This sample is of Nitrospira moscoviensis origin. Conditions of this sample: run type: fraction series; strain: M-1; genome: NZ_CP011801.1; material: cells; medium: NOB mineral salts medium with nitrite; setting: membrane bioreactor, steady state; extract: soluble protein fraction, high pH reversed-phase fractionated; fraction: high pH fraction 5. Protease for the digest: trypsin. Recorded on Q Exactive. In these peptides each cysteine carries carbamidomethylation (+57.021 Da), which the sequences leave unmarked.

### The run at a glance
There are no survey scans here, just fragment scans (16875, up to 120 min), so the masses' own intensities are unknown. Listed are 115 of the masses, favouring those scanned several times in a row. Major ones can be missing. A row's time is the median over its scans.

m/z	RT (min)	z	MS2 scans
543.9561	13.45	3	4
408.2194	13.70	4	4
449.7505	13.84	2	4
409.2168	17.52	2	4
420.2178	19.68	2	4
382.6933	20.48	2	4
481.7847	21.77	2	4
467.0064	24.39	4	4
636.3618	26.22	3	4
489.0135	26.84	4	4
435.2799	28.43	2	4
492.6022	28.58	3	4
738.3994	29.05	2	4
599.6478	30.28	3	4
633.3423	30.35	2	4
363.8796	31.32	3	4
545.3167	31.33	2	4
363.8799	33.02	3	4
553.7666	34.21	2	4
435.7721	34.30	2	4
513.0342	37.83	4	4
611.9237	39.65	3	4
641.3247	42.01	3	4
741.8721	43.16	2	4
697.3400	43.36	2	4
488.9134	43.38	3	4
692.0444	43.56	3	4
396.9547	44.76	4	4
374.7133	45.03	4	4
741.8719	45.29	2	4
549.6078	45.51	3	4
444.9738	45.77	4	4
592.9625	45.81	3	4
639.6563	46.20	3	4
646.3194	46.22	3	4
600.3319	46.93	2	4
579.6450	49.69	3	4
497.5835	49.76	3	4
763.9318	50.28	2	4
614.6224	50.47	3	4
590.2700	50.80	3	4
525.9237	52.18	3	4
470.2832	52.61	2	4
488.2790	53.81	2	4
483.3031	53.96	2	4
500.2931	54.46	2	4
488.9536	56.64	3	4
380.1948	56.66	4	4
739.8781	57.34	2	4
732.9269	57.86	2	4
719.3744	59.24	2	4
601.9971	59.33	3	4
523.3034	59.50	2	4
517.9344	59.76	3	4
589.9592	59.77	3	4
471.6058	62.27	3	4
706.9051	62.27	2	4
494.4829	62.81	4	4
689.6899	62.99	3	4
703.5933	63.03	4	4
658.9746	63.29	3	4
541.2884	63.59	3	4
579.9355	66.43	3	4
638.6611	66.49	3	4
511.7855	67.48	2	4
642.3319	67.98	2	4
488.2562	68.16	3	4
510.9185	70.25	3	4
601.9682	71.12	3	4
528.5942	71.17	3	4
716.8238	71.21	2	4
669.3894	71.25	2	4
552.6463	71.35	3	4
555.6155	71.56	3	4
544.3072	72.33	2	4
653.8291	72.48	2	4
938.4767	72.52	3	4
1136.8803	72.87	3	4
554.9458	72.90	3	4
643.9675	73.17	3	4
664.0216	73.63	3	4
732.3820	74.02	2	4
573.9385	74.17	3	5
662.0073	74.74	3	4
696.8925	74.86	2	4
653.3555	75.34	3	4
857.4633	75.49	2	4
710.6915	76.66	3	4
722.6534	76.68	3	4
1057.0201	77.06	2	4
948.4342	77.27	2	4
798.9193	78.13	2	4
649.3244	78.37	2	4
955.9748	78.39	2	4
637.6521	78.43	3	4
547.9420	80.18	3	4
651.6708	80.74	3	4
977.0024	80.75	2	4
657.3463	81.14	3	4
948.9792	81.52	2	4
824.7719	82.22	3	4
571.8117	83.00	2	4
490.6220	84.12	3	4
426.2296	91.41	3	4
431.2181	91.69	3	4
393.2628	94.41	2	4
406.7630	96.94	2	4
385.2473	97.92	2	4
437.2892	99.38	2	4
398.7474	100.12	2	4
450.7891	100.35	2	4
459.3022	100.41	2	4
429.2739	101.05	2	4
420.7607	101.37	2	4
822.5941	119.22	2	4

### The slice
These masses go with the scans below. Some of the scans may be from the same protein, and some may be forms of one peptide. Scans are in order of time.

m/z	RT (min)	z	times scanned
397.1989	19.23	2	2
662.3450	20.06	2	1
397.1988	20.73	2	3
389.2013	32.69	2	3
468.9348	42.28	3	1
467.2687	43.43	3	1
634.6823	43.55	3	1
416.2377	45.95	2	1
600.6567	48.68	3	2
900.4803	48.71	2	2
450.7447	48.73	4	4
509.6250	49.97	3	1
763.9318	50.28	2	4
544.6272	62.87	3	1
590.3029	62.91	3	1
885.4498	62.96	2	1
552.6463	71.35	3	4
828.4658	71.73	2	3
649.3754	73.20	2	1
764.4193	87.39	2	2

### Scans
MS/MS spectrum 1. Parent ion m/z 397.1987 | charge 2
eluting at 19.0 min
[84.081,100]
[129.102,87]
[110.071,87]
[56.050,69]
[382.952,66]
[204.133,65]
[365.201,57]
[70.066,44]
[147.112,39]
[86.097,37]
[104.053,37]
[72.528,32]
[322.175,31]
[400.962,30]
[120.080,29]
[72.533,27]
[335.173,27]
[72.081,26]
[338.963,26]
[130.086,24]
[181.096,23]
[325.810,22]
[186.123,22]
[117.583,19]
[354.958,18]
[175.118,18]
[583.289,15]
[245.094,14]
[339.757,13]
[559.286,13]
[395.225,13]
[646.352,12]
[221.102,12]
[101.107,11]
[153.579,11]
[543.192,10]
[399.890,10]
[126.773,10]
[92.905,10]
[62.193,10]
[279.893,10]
Peak assignments:
70.066: Imm-P
84.081: Imm-K-NH3
86.097: Imm-L/I
101.107: Imm-K
104.053: Imm-M
129.102: y1-H2O
130.086: y1-NH3
147.112: y1
181.096: b2-CH4SO
186.123: y2-H2O
204.133: y2
245.094: b2
335.173: y3
365.201: precursor-CH4SO²⁺
395.225: b4-CH4SO
583.289: b6-CH4SO
646.352: y6
Sequence: M[Oxidation]PTLMGK (99%)

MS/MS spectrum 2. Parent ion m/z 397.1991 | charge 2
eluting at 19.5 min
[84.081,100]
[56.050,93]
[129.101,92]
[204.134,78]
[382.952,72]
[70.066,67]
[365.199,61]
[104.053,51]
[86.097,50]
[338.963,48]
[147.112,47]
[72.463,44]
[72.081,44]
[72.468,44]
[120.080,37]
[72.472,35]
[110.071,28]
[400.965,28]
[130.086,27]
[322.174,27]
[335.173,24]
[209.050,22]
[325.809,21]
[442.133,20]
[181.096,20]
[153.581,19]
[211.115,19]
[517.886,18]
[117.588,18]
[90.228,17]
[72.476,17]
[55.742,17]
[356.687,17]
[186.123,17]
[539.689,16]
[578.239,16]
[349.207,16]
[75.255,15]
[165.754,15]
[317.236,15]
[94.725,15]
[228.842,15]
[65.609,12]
Same precursor as scan 1 and at about the same time. Recurring here: that scan's y1, y2 and y3.
Peak assignments:
70.066: Imm-P
84.081: Imm-K-NH3
86.097: Imm-L/I
104.053: Imm-M
129.101: y1-H2O
130.086: y1-NH3
147.112: y1
181.096: b2-CH4SO
186.123: y2-H2O
204.134: y2
335.173: y3
365.199: precursor-CH4SO²⁺
Sequence: M[Oxidation]PTLMGK (90%)

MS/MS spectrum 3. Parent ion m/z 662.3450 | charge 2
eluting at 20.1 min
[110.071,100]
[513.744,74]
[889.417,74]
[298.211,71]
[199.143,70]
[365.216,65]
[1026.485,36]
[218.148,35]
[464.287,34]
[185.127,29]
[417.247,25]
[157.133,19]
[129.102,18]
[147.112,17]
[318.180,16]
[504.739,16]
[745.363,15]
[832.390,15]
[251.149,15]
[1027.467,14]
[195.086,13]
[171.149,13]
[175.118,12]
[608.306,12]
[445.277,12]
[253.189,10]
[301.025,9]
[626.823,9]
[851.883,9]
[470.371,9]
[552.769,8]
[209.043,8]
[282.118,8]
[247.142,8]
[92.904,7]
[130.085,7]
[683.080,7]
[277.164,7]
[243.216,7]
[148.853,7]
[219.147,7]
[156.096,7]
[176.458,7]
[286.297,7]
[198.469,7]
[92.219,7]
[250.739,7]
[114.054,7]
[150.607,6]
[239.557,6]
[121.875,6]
Peak assignments:
110.071: Imm-H
157.133: a2
175.118: y1
185.127: b2
195.086: int(HG)
251.149: int(IH)
282.118: int(HGS)
298.211: b3
504.739: y10-H2O²⁺
513.744: y10²⁺
608.306: y6
626.823: y12²⁺
745.363: y7
832.390: y8
889.417: y9
1026.485: y10
Sequence: ALIHGSHSGFAAR (99%)

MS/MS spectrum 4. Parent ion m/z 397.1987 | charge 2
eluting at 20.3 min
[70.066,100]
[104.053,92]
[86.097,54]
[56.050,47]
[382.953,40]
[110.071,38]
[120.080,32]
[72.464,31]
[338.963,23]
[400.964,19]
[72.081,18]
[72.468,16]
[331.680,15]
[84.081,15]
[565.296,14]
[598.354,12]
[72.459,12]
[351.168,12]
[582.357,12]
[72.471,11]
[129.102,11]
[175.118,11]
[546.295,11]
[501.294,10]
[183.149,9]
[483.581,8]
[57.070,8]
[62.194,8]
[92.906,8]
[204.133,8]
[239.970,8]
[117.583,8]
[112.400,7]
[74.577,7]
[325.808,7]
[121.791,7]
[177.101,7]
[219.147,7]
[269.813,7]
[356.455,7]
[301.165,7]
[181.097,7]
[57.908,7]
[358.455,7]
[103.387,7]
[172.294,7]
Peak assignments:
70.066: Imm-P
84.081: Imm-K-NH3
86.097: Imm-L/I
104.053: Imm-M
129.102: y1-H2O
204.133: y2
331.680: y6²⁺
351.168: y3
565.296: y5
598.354: y6-CH4SO
Sequence: MPTLM[Oxidation]GK (95%)

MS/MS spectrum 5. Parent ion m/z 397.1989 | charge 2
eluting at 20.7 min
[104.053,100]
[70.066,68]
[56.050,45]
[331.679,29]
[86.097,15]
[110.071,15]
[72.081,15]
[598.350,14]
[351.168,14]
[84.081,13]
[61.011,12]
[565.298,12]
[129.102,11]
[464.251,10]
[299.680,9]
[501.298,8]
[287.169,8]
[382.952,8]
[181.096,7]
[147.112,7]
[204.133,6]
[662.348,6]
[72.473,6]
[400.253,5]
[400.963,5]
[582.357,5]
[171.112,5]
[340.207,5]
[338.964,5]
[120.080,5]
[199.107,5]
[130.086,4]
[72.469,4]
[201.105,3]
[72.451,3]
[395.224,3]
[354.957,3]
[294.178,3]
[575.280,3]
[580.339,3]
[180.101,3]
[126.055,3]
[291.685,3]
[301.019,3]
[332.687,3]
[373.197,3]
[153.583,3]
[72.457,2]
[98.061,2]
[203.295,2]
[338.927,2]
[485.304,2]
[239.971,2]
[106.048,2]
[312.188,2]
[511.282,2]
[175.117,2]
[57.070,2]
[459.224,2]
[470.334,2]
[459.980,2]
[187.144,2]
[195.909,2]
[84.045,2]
The same precursor as scan 4 and at about the same time. The peaks in common include that scan's y2, y3, y5 and y6²⁺.
Peak assignments:
70.066: Imm-P
84.081: Imm-K-NH3
86.097: Imm-L/I
104.053: Imm-M
129.102: y1-H2O
130.086: y1-NH3
147.112: y1
171.112: int(PT-CO)
181.096: int(PT-H2O)
199.107: int(PT)
201.105: a2
204.133: y2
287.169: y3-CH4SO
294.178: int(PTL-H2O)
299.680: y6-CH4SO²⁺
312.188: int(PTL)
331.679: y6²⁺
351.168: y3
400.253: y4-CH4SO
459.224: int(PTLM[Oxidation])
464.251: y4
501.298: y5-CH4SO
565.298: y5
598.350: y6-CH4SO
662.348: y6
Sequence: MPTLM[Oxidation]GK (99%)

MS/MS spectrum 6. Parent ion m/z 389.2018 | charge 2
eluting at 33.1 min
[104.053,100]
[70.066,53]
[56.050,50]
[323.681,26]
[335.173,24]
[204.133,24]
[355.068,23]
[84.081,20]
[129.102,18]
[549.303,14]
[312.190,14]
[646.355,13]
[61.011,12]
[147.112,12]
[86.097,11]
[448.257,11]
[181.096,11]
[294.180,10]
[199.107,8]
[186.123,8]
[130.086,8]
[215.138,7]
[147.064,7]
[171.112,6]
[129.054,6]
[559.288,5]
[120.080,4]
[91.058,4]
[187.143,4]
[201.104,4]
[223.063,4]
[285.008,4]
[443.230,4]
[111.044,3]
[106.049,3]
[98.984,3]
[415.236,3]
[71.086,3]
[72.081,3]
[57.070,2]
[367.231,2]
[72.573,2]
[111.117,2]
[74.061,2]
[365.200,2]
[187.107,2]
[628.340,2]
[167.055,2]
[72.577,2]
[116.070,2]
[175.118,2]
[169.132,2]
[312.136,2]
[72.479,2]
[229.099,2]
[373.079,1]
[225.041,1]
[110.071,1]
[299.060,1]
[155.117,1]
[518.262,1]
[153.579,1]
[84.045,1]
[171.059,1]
Relative to scan 1, the neutral mass is about 15.99 Da lighter. Shared peaks include scan 1's y1, y2, y3 and y6. Moved by the same mass: scan 1's b2 to 229.099.
Peak assignments:
70.066: Imm-P
74.061: Imm-T
84.081: Imm-K-NH3
86.097: Imm-L/I
104.053: Imm-M
129.102: y1-H2O
130.086: y1-NH3
147.112: y1
171.112: int(PT-CO)
181.096: int(PT-H2O)
186.123: y2-H2O
187.107: y2-NH3
187.143: int(TL-CO)
199.107: int(PT)
201.104: a2
204.133: y2
215.138: int(TL)
229.099: b2
294.180: int(PTL-H2O)
312.136: b3-H2O
312.190: int(PTL)
323.681: y6²⁺
335.173: y3
415.236: a4
443.230: b4
448.257: y4
549.303: y5
628.340: y6-H2O
646.355: y6
Sequence: MPTLMGK (99%)

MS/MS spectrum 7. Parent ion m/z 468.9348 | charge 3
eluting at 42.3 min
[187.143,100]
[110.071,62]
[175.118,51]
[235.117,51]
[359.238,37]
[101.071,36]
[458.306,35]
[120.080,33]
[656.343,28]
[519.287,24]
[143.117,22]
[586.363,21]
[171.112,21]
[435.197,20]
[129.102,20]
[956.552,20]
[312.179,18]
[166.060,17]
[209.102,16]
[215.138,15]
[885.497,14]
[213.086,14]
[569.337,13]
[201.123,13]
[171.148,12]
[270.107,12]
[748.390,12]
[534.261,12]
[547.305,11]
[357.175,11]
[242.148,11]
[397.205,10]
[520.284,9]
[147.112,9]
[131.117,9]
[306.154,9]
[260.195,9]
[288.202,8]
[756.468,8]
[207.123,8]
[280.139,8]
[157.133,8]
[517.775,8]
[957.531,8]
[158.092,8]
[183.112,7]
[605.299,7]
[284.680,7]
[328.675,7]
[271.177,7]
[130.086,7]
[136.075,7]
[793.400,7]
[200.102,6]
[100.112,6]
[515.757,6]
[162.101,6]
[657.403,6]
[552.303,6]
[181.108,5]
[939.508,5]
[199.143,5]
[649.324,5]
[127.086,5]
Peak assignments:
101.071: Imm-Q
110.071: Imm-H
143.117: int(VA-CO)
158.092: y1-NH3
171.112: int(VA)
175.118: y1
181.108: int(HA-CO)
187.143: a2
200.102: int(AQ)
207.123: int(PH-CO)
209.102: int(HA)
215.138: b2
235.117: int(PH)
271.177: y2-NH3
288.202: y2
306.154: int(PHA)
359.238: y3
435.197: int(PHAE)
458.306: y4
520.284: b5
534.261: int(PHAEV)
547.305: y10²⁺
569.337: y5-NH3
586.363: y5
605.299: int(PHAEVA)
649.324: b6
657.403: y6
748.390: b7
756.468: y7
956.552: y9
Sequence: TLPHAEVAQVALR (99%)

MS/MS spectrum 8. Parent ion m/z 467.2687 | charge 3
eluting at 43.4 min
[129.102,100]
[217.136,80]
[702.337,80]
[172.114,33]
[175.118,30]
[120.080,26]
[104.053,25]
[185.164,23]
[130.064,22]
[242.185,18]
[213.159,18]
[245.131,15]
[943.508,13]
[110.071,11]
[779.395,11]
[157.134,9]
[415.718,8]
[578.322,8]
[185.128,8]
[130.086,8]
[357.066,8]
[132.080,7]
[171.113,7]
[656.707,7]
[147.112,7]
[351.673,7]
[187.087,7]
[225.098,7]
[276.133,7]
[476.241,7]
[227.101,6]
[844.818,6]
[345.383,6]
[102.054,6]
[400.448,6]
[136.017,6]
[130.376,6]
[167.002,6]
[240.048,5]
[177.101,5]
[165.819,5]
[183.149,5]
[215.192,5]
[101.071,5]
Peak assignments:
102.054: Imm-E
104.053: Imm-M
175.118: y1
217.136: a2
245.131: b2
351.673: y6²⁺
415.718: y7²⁺
476.241: y4
702.337: y6
943.508: y8
Sequence: MIIVLKPEATER (99%)

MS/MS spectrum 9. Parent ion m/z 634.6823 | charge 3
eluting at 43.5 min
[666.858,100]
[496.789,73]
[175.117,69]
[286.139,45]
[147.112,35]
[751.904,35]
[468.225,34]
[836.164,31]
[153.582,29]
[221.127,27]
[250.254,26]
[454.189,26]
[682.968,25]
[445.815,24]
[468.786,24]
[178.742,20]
Peak assignments:
175.117: y1
286.139: b3
496.789: y9²⁺
666.858: y12²⁺
751.904: y14²⁺
Sequence: ADVLAVPQDGHPITVGRR with an M+1 precursor (90%)

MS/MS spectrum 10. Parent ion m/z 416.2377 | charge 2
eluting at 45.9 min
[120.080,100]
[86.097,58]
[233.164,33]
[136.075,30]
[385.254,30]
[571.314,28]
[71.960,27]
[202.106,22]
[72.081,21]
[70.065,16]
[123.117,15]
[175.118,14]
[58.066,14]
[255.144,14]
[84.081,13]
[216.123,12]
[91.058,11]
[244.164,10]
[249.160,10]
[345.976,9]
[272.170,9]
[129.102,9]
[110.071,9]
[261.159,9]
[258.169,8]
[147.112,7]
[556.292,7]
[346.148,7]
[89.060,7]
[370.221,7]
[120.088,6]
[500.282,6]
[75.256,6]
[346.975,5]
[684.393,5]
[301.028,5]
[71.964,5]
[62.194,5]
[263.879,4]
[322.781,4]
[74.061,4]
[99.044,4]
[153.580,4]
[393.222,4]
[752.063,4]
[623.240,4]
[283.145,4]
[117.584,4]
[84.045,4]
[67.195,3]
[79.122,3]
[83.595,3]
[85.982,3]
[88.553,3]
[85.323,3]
Peak assignments:
70.065: Imm-P
86.097: Imm-L/I
120.080: Imm-F
175.118: y1
233.164: a2
255.144: y2-NH3
261.159: b2
272.170: y2
385.254: y3
500.282: y4
571.314: y5
684.393: y6
Sequence: FLADIPR (99%)

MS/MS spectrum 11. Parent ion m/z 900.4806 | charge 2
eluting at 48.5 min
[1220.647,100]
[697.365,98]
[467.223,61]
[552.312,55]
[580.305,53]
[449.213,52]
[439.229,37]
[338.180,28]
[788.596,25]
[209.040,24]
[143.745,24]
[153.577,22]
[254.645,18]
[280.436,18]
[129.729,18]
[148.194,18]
Peak assignments:
338.180: int(LSH)
439.229: a4
449.213: b4-H2O
467.223: b4
552.312: b10²⁺
580.305: b5
697.365: y7
1220.647: y12
Sequence: ELSHLPVIVDPSHATGK (60%)

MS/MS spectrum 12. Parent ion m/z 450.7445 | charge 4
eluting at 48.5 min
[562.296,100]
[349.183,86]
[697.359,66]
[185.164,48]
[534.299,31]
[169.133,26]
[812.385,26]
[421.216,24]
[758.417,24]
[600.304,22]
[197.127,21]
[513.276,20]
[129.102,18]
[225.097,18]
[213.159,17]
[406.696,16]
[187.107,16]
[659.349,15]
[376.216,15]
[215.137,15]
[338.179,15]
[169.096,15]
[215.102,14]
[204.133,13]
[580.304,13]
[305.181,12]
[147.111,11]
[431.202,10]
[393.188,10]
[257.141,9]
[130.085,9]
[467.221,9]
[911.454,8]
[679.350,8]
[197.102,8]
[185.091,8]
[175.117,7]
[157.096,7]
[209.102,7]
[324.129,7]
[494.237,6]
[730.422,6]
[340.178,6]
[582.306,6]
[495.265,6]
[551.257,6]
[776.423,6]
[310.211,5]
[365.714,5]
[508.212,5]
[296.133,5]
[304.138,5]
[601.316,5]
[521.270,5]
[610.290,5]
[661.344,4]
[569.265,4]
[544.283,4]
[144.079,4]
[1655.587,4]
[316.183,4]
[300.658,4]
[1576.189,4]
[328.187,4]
Peak assignments:
129.102: y1-H2O
130.085: y1-NH3
147.111: y1
157.096: int(PS-CO)
169.133: int(PV-CO)
185.091: int(PS)
185.164: int(VI-CO)
187.107: y2-NH3
197.102: int(SH-CO)
197.127: int(PV)
204.133: y2
209.102: int(HA)
213.159: int(VI)
215.102: int(VD)
215.137: a2
225.097: int(SH)
257.141: y5²⁺
296.133: int(SHA)
300.658: y6²⁺
305.181: y3
310.211: int(LPV)
328.187: int(IVD)
338.179: int(LSH)
340.178: y7-H2O²⁺
349.183: y7²⁺
376.216: y4
393.188: int(PSHA)
406.696: y8²⁺
467.221: b4
494.237: int(PSHAT)
495.265: y5-H2O
513.276: y5
551.257: int(PSHATG)
562.296: b5-H2O
580.304: b5
600.304: y6
659.349: b6-H2O
679.350: y7-H2O
697.359: y7
758.417: b7-H2O
776.423: b7
812.385: y8
911.454: y9
Sequence: ELSHLPVIVDPSHATGK (99%)

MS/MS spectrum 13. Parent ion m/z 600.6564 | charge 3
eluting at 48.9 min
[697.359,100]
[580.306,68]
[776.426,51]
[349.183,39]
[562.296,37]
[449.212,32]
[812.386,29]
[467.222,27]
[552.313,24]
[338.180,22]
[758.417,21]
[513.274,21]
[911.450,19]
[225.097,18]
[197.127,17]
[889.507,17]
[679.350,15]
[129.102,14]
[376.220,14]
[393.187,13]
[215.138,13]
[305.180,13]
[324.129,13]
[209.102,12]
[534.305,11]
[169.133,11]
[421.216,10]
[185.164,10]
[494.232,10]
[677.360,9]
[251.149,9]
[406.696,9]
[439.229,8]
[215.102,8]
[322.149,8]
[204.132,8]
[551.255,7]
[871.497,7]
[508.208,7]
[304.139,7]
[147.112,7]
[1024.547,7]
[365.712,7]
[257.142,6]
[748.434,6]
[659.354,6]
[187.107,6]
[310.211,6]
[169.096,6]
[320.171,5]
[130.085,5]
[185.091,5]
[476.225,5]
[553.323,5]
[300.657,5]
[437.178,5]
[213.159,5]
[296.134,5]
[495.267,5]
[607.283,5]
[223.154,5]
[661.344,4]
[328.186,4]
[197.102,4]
The same neutral mass as scan 12, in a different charge state and at about the same time. Recurring here: that scan's y5, y5²⁺, y6²⁺, y7, y7²⁺, y8, y8²⁺ and y9.
Peak assignments:
129.102: y1-H2O
130.085: y1-NH3
147.112: y1
169.133: int(PV-CO)
185.091: int(PS)
185.164: int(VI-CO)
187.107: y2-NH3
197.102: int(SH-CO)
197.127: int(PV)
204.132: y2
209.102: int(HA)
213.159: int(VI)
215.102: int(VD)
215.138: a2
223.154: int(HL-CO)
225.097: int(SH)
251.149: int(HL)
257.142: y5²⁺
296.134: int(SHA)
300.657: y6²⁺
304.139: int(PSH-H2O)
305.180: y3
310.211: int(LPV)
320.171: int(LSH-H2O)
322.149: int(PSH)
328.186: int(IVD)
338.180: int(LSH)
349.183: y7²⁺
376.220: y4
393.187: int(PSHA)
406.696: y8²⁺
437.178: int(DPSH)
439.229: a4
449.212: b4-H2O
467.222: b4
494.232: int(PSHAT)
495.267: y5-H2O
513.274: y5
551.255: int(PSHATG)
552.313: b10²⁺
562.296: b5-H2O
580.306: b5
659.354: b6-H2O
677.360: b6
679.350: y7-H2O
697.359: y7
748.434: a7
758.417: b7-H2O
776.426: b7
812.386: y8
871.497: b8-H2O
889.507: b8
911.450: y9
1024.547: y10
Sequence: ELSHLPVIVDPSHATGK (99%)

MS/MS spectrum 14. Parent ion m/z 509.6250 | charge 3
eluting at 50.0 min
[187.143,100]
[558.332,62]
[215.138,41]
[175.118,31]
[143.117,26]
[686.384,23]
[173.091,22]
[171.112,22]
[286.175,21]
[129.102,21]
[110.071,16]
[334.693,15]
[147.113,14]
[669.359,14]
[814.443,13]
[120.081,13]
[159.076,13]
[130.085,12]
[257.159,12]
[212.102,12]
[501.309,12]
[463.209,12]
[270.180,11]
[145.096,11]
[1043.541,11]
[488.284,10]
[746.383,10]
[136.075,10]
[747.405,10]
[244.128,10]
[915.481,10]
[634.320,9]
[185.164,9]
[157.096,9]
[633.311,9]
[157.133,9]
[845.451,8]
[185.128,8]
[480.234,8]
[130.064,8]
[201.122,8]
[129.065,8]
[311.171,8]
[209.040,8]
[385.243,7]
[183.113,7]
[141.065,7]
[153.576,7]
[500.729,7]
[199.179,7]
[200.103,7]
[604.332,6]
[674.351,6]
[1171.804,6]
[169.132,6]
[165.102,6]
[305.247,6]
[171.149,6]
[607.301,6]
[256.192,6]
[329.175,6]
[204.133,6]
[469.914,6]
Peak assignments:
129.065: int(GA)
129.102: int(VG-CO)
141.065: int(TG-H2O)
143.117: int(AV-CO)
145.096: int(AT-CO)
157.096: int(VG)
157.133: int(IA-CO)
159.076: int(TG)
171.112: int(AV)
173.091: int(AT)
175.118: y1
185.128: int(IA)
187.143: a2
200.103: int(AQ)
215.138: b2
257.159: y2-NH3
270.180: int(AVV)
286.175: b3
385.243: b4
501.309: y5
558.332: y6
669.359: y7-NH3
686.384: y7
814.443: y9
915.481: y10
1043.541: y12
Sequence: TIAVVGATGAQGGGLVR (99%)

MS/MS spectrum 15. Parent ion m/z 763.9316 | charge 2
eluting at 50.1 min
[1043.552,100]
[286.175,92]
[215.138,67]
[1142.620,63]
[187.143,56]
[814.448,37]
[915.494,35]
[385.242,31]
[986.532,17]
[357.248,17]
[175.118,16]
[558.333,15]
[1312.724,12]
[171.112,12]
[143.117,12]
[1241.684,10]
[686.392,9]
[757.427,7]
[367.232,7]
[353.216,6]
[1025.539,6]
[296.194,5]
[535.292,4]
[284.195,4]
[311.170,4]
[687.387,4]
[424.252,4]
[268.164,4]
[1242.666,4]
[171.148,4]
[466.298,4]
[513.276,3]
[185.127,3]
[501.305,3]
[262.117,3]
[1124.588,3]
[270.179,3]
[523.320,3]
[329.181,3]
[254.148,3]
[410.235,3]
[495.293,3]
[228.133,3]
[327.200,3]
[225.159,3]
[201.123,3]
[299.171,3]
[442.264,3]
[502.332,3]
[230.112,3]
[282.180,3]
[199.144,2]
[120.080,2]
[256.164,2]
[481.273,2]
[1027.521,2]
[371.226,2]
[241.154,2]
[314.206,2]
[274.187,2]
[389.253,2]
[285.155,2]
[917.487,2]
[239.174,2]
Same neutral mass as scan 14, in a different charge state and at about the same time. The peaks in common include scan 14's b3, b4, y1, y6, y7, y9, y10 and y12.
Peak assignments:
143.117: int(AV-CO)
171.112: int(AV)
171.148: int(VV-CO)
175.118: y1
185.127: int(IA)
187.143: a2
199.144: int(VV)
215.138: b2
228.133: int(VGA)
230.112: int(GAT)
256.164: int(VVG)
268.164: b3-H2O
270.179: int(AVV)
274.187: y2
284.195: int(IAV)
285.155: int(GGGL)
286.175: b3
327.200: int(AVVG)
329.181: int(VGAT)
357.248: a4
367.232: b4-H2O
385.242: b4
466.298: b5-H2O
513.276: y12-H2O²⁺
523.320: b6-H2O
558.333: y6
686.392: y7
757.427: y8
814.448: y9
915.494: y10
986.532: y11
1025.539: y12-H2O
1043.552: y12
1142.620: y13
1241.684: y14
1312.724: y15
Sequence: TIAVVGATGAQGGGLVR (99%)

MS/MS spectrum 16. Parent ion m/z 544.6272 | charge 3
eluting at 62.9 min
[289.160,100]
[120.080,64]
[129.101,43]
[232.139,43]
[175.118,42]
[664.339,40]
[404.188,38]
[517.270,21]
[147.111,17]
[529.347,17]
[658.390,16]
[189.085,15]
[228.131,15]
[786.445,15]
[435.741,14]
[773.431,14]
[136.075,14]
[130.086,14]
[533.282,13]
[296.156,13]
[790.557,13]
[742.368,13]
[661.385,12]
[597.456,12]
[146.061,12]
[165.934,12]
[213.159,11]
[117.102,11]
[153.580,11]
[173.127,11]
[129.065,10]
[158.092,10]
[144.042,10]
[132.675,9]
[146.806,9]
Peak assignments:
120.080: Imm-F
158.092: y1-NH3
175.118: y1
228.131: b2
289.160: y2
404.188: y3
517.270: y4
664.339: y5
742.368: b7
Sequence: VQDGKVDLIFIN[Deamidated]NR (90%) / VQDGKVDLIFINN[Deamidated]R (10%)

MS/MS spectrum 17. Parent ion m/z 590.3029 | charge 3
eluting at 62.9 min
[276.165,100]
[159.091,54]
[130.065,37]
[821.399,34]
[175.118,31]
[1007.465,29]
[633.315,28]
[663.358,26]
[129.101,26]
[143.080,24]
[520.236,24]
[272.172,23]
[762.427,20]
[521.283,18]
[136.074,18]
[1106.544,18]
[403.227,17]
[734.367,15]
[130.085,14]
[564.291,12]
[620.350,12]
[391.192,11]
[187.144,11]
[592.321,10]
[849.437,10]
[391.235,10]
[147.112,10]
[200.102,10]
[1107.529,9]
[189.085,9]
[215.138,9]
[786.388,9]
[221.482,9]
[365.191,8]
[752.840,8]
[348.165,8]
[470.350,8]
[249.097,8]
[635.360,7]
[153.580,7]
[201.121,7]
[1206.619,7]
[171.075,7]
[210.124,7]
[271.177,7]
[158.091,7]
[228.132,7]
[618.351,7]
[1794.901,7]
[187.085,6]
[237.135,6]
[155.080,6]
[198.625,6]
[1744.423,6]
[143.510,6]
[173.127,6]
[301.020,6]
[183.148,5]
Peak assignments:
143.080: b2
158.091: y1-NH3
159.091: Imm-W
171.075: int(ST-H2O)
175.118: y1
187.144: int(TL-CO)
189.085: int(ST)
200.102: b3
215.138: int(TL)
228.132: int(VQ)
237.135: int(HV)
276.165: y2
365.191: int(VQH)
391.192: y3
520.236: y4
564.291: b6
633.315: y5
635.360: a7
663.358: b7
734.367: y6
762.427: b8
821.399: y7
849.437: y15²⁺
1007.465: y8
1106.544: y9
Sequence: AAGVQHVVWSTLEDTR (99%)

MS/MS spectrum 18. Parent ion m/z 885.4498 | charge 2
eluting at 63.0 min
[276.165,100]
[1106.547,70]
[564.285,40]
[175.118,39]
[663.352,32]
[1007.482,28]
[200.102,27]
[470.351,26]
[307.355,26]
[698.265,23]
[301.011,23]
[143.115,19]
Peak assignments:
175.118: y1
200.102: b3
276.165: y2
564.285: b6
663.352: b7
1007.482: y8
1106.547: y9
Sequence: AAGVQHVVWSTLEDTR with an M+1 precursor (90%)

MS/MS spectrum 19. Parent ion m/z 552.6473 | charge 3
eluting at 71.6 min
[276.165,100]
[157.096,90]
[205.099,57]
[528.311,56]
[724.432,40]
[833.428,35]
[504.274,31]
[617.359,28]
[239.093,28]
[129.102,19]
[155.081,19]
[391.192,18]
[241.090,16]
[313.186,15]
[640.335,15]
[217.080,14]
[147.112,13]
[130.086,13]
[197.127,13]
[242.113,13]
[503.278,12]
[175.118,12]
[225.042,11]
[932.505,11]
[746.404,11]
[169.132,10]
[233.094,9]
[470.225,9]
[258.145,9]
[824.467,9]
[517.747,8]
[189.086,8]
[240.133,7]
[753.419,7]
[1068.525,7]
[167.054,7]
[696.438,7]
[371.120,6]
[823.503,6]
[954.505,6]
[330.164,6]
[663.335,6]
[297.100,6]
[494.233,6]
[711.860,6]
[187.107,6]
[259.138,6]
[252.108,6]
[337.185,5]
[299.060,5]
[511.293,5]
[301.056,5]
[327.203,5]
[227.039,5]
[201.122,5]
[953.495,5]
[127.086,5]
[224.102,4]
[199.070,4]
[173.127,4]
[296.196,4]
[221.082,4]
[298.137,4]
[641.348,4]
Peak assignments:
169.132: int(PV-CO)
175.118: y1
187.107: int(VS)
189.086: int(SE-CO)
197.127: int(PV)
199.070: int(SE-H2O)
217.080: int(SE)
240.133: b2-NH3
259.138: y2-NH3
276.165: y2
296.196: int(PVV)
313.186: b6²⁺
330.164: int(SEI)
391.192: y3
504.274: y4
528.311: b5
617.359: y5
641.348: y12-NH3²⁺
696.438: a7
724.432: b7
746.404: y6
823.503: b8
833.428: y7
932.505: y8
Sequence: KQTGLPVVSEILDTR (99%)
Further peaks fit a co-eluting peptide: TMPGSLDEALHNLEK/3 at m/z 552.27, with y1 147.112, b2 233.094, y4 503.278, y5 640.335, y6 753.419, y8 953.495, y9 1068.525

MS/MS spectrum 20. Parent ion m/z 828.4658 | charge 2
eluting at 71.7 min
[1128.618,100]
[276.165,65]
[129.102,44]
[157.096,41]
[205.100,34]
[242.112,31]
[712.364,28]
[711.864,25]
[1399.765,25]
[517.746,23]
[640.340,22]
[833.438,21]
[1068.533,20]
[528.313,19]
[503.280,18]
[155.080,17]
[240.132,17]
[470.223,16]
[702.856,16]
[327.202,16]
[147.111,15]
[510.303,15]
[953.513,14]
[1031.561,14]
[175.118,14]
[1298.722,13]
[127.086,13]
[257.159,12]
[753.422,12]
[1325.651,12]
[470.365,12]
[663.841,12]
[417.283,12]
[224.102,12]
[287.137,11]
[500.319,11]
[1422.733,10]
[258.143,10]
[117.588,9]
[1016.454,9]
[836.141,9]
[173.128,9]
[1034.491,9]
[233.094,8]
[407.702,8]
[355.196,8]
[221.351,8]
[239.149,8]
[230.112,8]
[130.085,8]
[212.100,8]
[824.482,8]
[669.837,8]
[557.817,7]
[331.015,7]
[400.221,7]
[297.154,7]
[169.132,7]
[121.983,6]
The same neutral mass as scan 19, at another charge and at about the same time. Shared peaks include scan 19's b5, y1, y2 and y7.
Peak assignments:
175.118: y1
239.149: b2-H2O
240.132: b2-NH3
257.159: b2
276.165: y2
500.319: a5
510.303: b5-H2O
528.313: b5
833.438: y7
1031.561: y9
1128.618: y10
1298.722: y12
1399.765: y13
Sequence: KQTGLPVVSEILDTR (99%)

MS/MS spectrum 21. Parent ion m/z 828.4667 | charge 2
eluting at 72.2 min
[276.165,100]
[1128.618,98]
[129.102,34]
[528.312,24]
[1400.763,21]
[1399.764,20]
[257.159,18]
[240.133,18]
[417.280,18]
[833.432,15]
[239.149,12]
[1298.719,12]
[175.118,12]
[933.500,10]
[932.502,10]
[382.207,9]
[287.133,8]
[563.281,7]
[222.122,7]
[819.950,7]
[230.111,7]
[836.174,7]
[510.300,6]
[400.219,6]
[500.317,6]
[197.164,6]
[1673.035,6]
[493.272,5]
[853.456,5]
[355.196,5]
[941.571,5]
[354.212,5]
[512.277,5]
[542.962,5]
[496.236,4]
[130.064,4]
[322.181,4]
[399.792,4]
The same neutral mass as scan 19, at another charge. Shared peaks include scan 19's b5, y1, y2, y7 and y8.
Peak assignments:
175.118: y1
230.111: int(QT)
239.149: b2-H2O
240.133: b2-NH3
257.159: b2
276.165: y2
287.133: int(QTG)
400.219: int(QTGL)
500.317: a5
510.300: b5-H2O
528.312: b5
819.950: precursor-NH3²⁺
833.432: y7
932.502: y8
933.500: y8+i
1128.618: y10
1298.719: y12
1399.764: y13
1400.763: y13+i
Sequence: KQTGLPVVSEILDTR (99%)

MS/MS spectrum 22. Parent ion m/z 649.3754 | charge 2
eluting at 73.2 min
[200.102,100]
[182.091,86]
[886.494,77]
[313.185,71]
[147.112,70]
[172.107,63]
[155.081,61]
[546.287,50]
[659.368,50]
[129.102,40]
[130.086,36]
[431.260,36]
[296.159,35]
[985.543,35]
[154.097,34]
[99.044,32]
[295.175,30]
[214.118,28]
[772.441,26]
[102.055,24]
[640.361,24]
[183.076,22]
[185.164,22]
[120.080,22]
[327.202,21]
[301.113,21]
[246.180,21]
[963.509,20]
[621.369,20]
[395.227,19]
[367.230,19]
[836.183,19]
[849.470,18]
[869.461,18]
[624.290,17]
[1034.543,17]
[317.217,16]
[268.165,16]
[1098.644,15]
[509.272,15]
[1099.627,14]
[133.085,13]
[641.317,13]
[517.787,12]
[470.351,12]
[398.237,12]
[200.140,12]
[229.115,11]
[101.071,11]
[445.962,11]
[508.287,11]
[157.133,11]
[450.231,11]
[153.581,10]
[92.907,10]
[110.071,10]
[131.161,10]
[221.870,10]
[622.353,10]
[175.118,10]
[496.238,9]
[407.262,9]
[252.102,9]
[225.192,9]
Peak assignments:
101.071: a1
129.102: y1-H2O
130.086: y1-NH3
147.112: y1
172.107: a2
182.091: b2-H2O
183.076: b2-NH3
200.102: b2
214.118: int(VN)
229.115: int(LD)
246.180: y2
295.175: b3-H2O
296.159: b3-NH3
301.113: int(DNA)
313.185: b3
317.217: y3
327.202: int(LVN)
395.227: b4-NH3
398.237: int(ALVN)
431.260: y4
508.287: b5-H2O
509.272: b5-NH3
546.287: y5
621.369: b6-H2O
622.353: b6-NH3
659.368: y6
869.461: y8-NH3
886.494: y8
1098.644: y10
Sequence: QALVNLLDNAVK (99%)

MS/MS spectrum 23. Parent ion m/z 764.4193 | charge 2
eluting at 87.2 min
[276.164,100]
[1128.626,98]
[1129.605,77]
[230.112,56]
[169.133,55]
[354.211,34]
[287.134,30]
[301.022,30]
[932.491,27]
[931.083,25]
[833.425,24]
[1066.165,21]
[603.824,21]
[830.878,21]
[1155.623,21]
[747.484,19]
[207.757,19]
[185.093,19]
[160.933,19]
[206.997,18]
Compared with scan 20, the neutral mass is about 128.09 Da lighter. Shared peaks include that scan's y2, y7 and y10.
Peak assignments:
230.112: b2
276.164: y2
287.134: b3
833.425: y7
932.491: y8
1128.626: y10
Sequence: QTGLPVVSEILDTR (90%)

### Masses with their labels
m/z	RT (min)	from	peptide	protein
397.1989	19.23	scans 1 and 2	M[Oxidation]PTLMGK	NMRAL
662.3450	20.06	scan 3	ALIHGSHSGFAAR	NMRAL
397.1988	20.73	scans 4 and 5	MPTLM[Oxidation]GK	NMRAL
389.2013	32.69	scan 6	MPTLMGK	NMRAL
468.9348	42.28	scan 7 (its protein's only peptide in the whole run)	TLPHAEVAQVALR	Uncharacterized protein (A0A0K2GAS9) (rests on one peptide)
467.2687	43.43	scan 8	MIIVLKPEATER	aroF
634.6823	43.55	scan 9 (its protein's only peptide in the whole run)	ADVLAVPQDGHPITVGRR with an M+1 precursor	Putative Hydrolase with N-terminal DNA-binding domain (A0A0K2GJ50) (rests on one peptide)
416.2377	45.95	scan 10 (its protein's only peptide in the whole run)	FLADIPR	Putative Phosphotransferase (A0A0K2GHM3) (rests on one peptide)
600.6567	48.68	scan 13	ELSHLPVIVDPSHATGK	aroF
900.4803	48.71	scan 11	ELSHLPVIVDPSHATGK (uncertain)	aroF, if the peptide is right
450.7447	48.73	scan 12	ELSHLPVIVDPSHATGK	aroF
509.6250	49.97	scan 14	TIAVVGATGAQGGGLVR	NMRAL
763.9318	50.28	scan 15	TIAVVGATGAQGGGLVR	NMRAL
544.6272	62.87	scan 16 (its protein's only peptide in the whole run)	VQDGKVDLIFIN[Deamidated]NR (site uncertain)	Uncharacterized protein (A0A0K2G791) (rests on one peptide)
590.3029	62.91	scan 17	AAGVQHVVWSTLEDTR	NMRAL
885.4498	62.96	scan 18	AAGVQHVVWSTLEDTR with an M+1 precursor	NMRAL
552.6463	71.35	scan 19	KQTGLPVVSEILDTR	aroF
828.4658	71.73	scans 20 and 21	KQTGLPVVSEILDTR	aroF
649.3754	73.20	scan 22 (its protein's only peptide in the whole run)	QALVNLLDNAVK	histidine kinase (A0A0K2GAI2) (rests on one peptide)
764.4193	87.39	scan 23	QTGLPVVSEILDTR	aroF

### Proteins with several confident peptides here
- Scans 1, 2, 3, 4, 5, 6, 14, 15, 17 and 18: 4 peptides of NmrA-like family domain-containing protein 1 (NMRAL, A0A0K2GHQ7). These scans cover residues 6-35, 105-120 and 130-136 of its 316 residues.
- Scans 8, 12, 13, 19, 20, 21 and 23: 4 peptides of Phospho-2-dehydro-3-deoxyheptonate aldolase (aroF, A0A0K2G860). These scans cover residues 1-12, 155-169 and 260-276 of its 337 residues. Scan 11 may belong here too.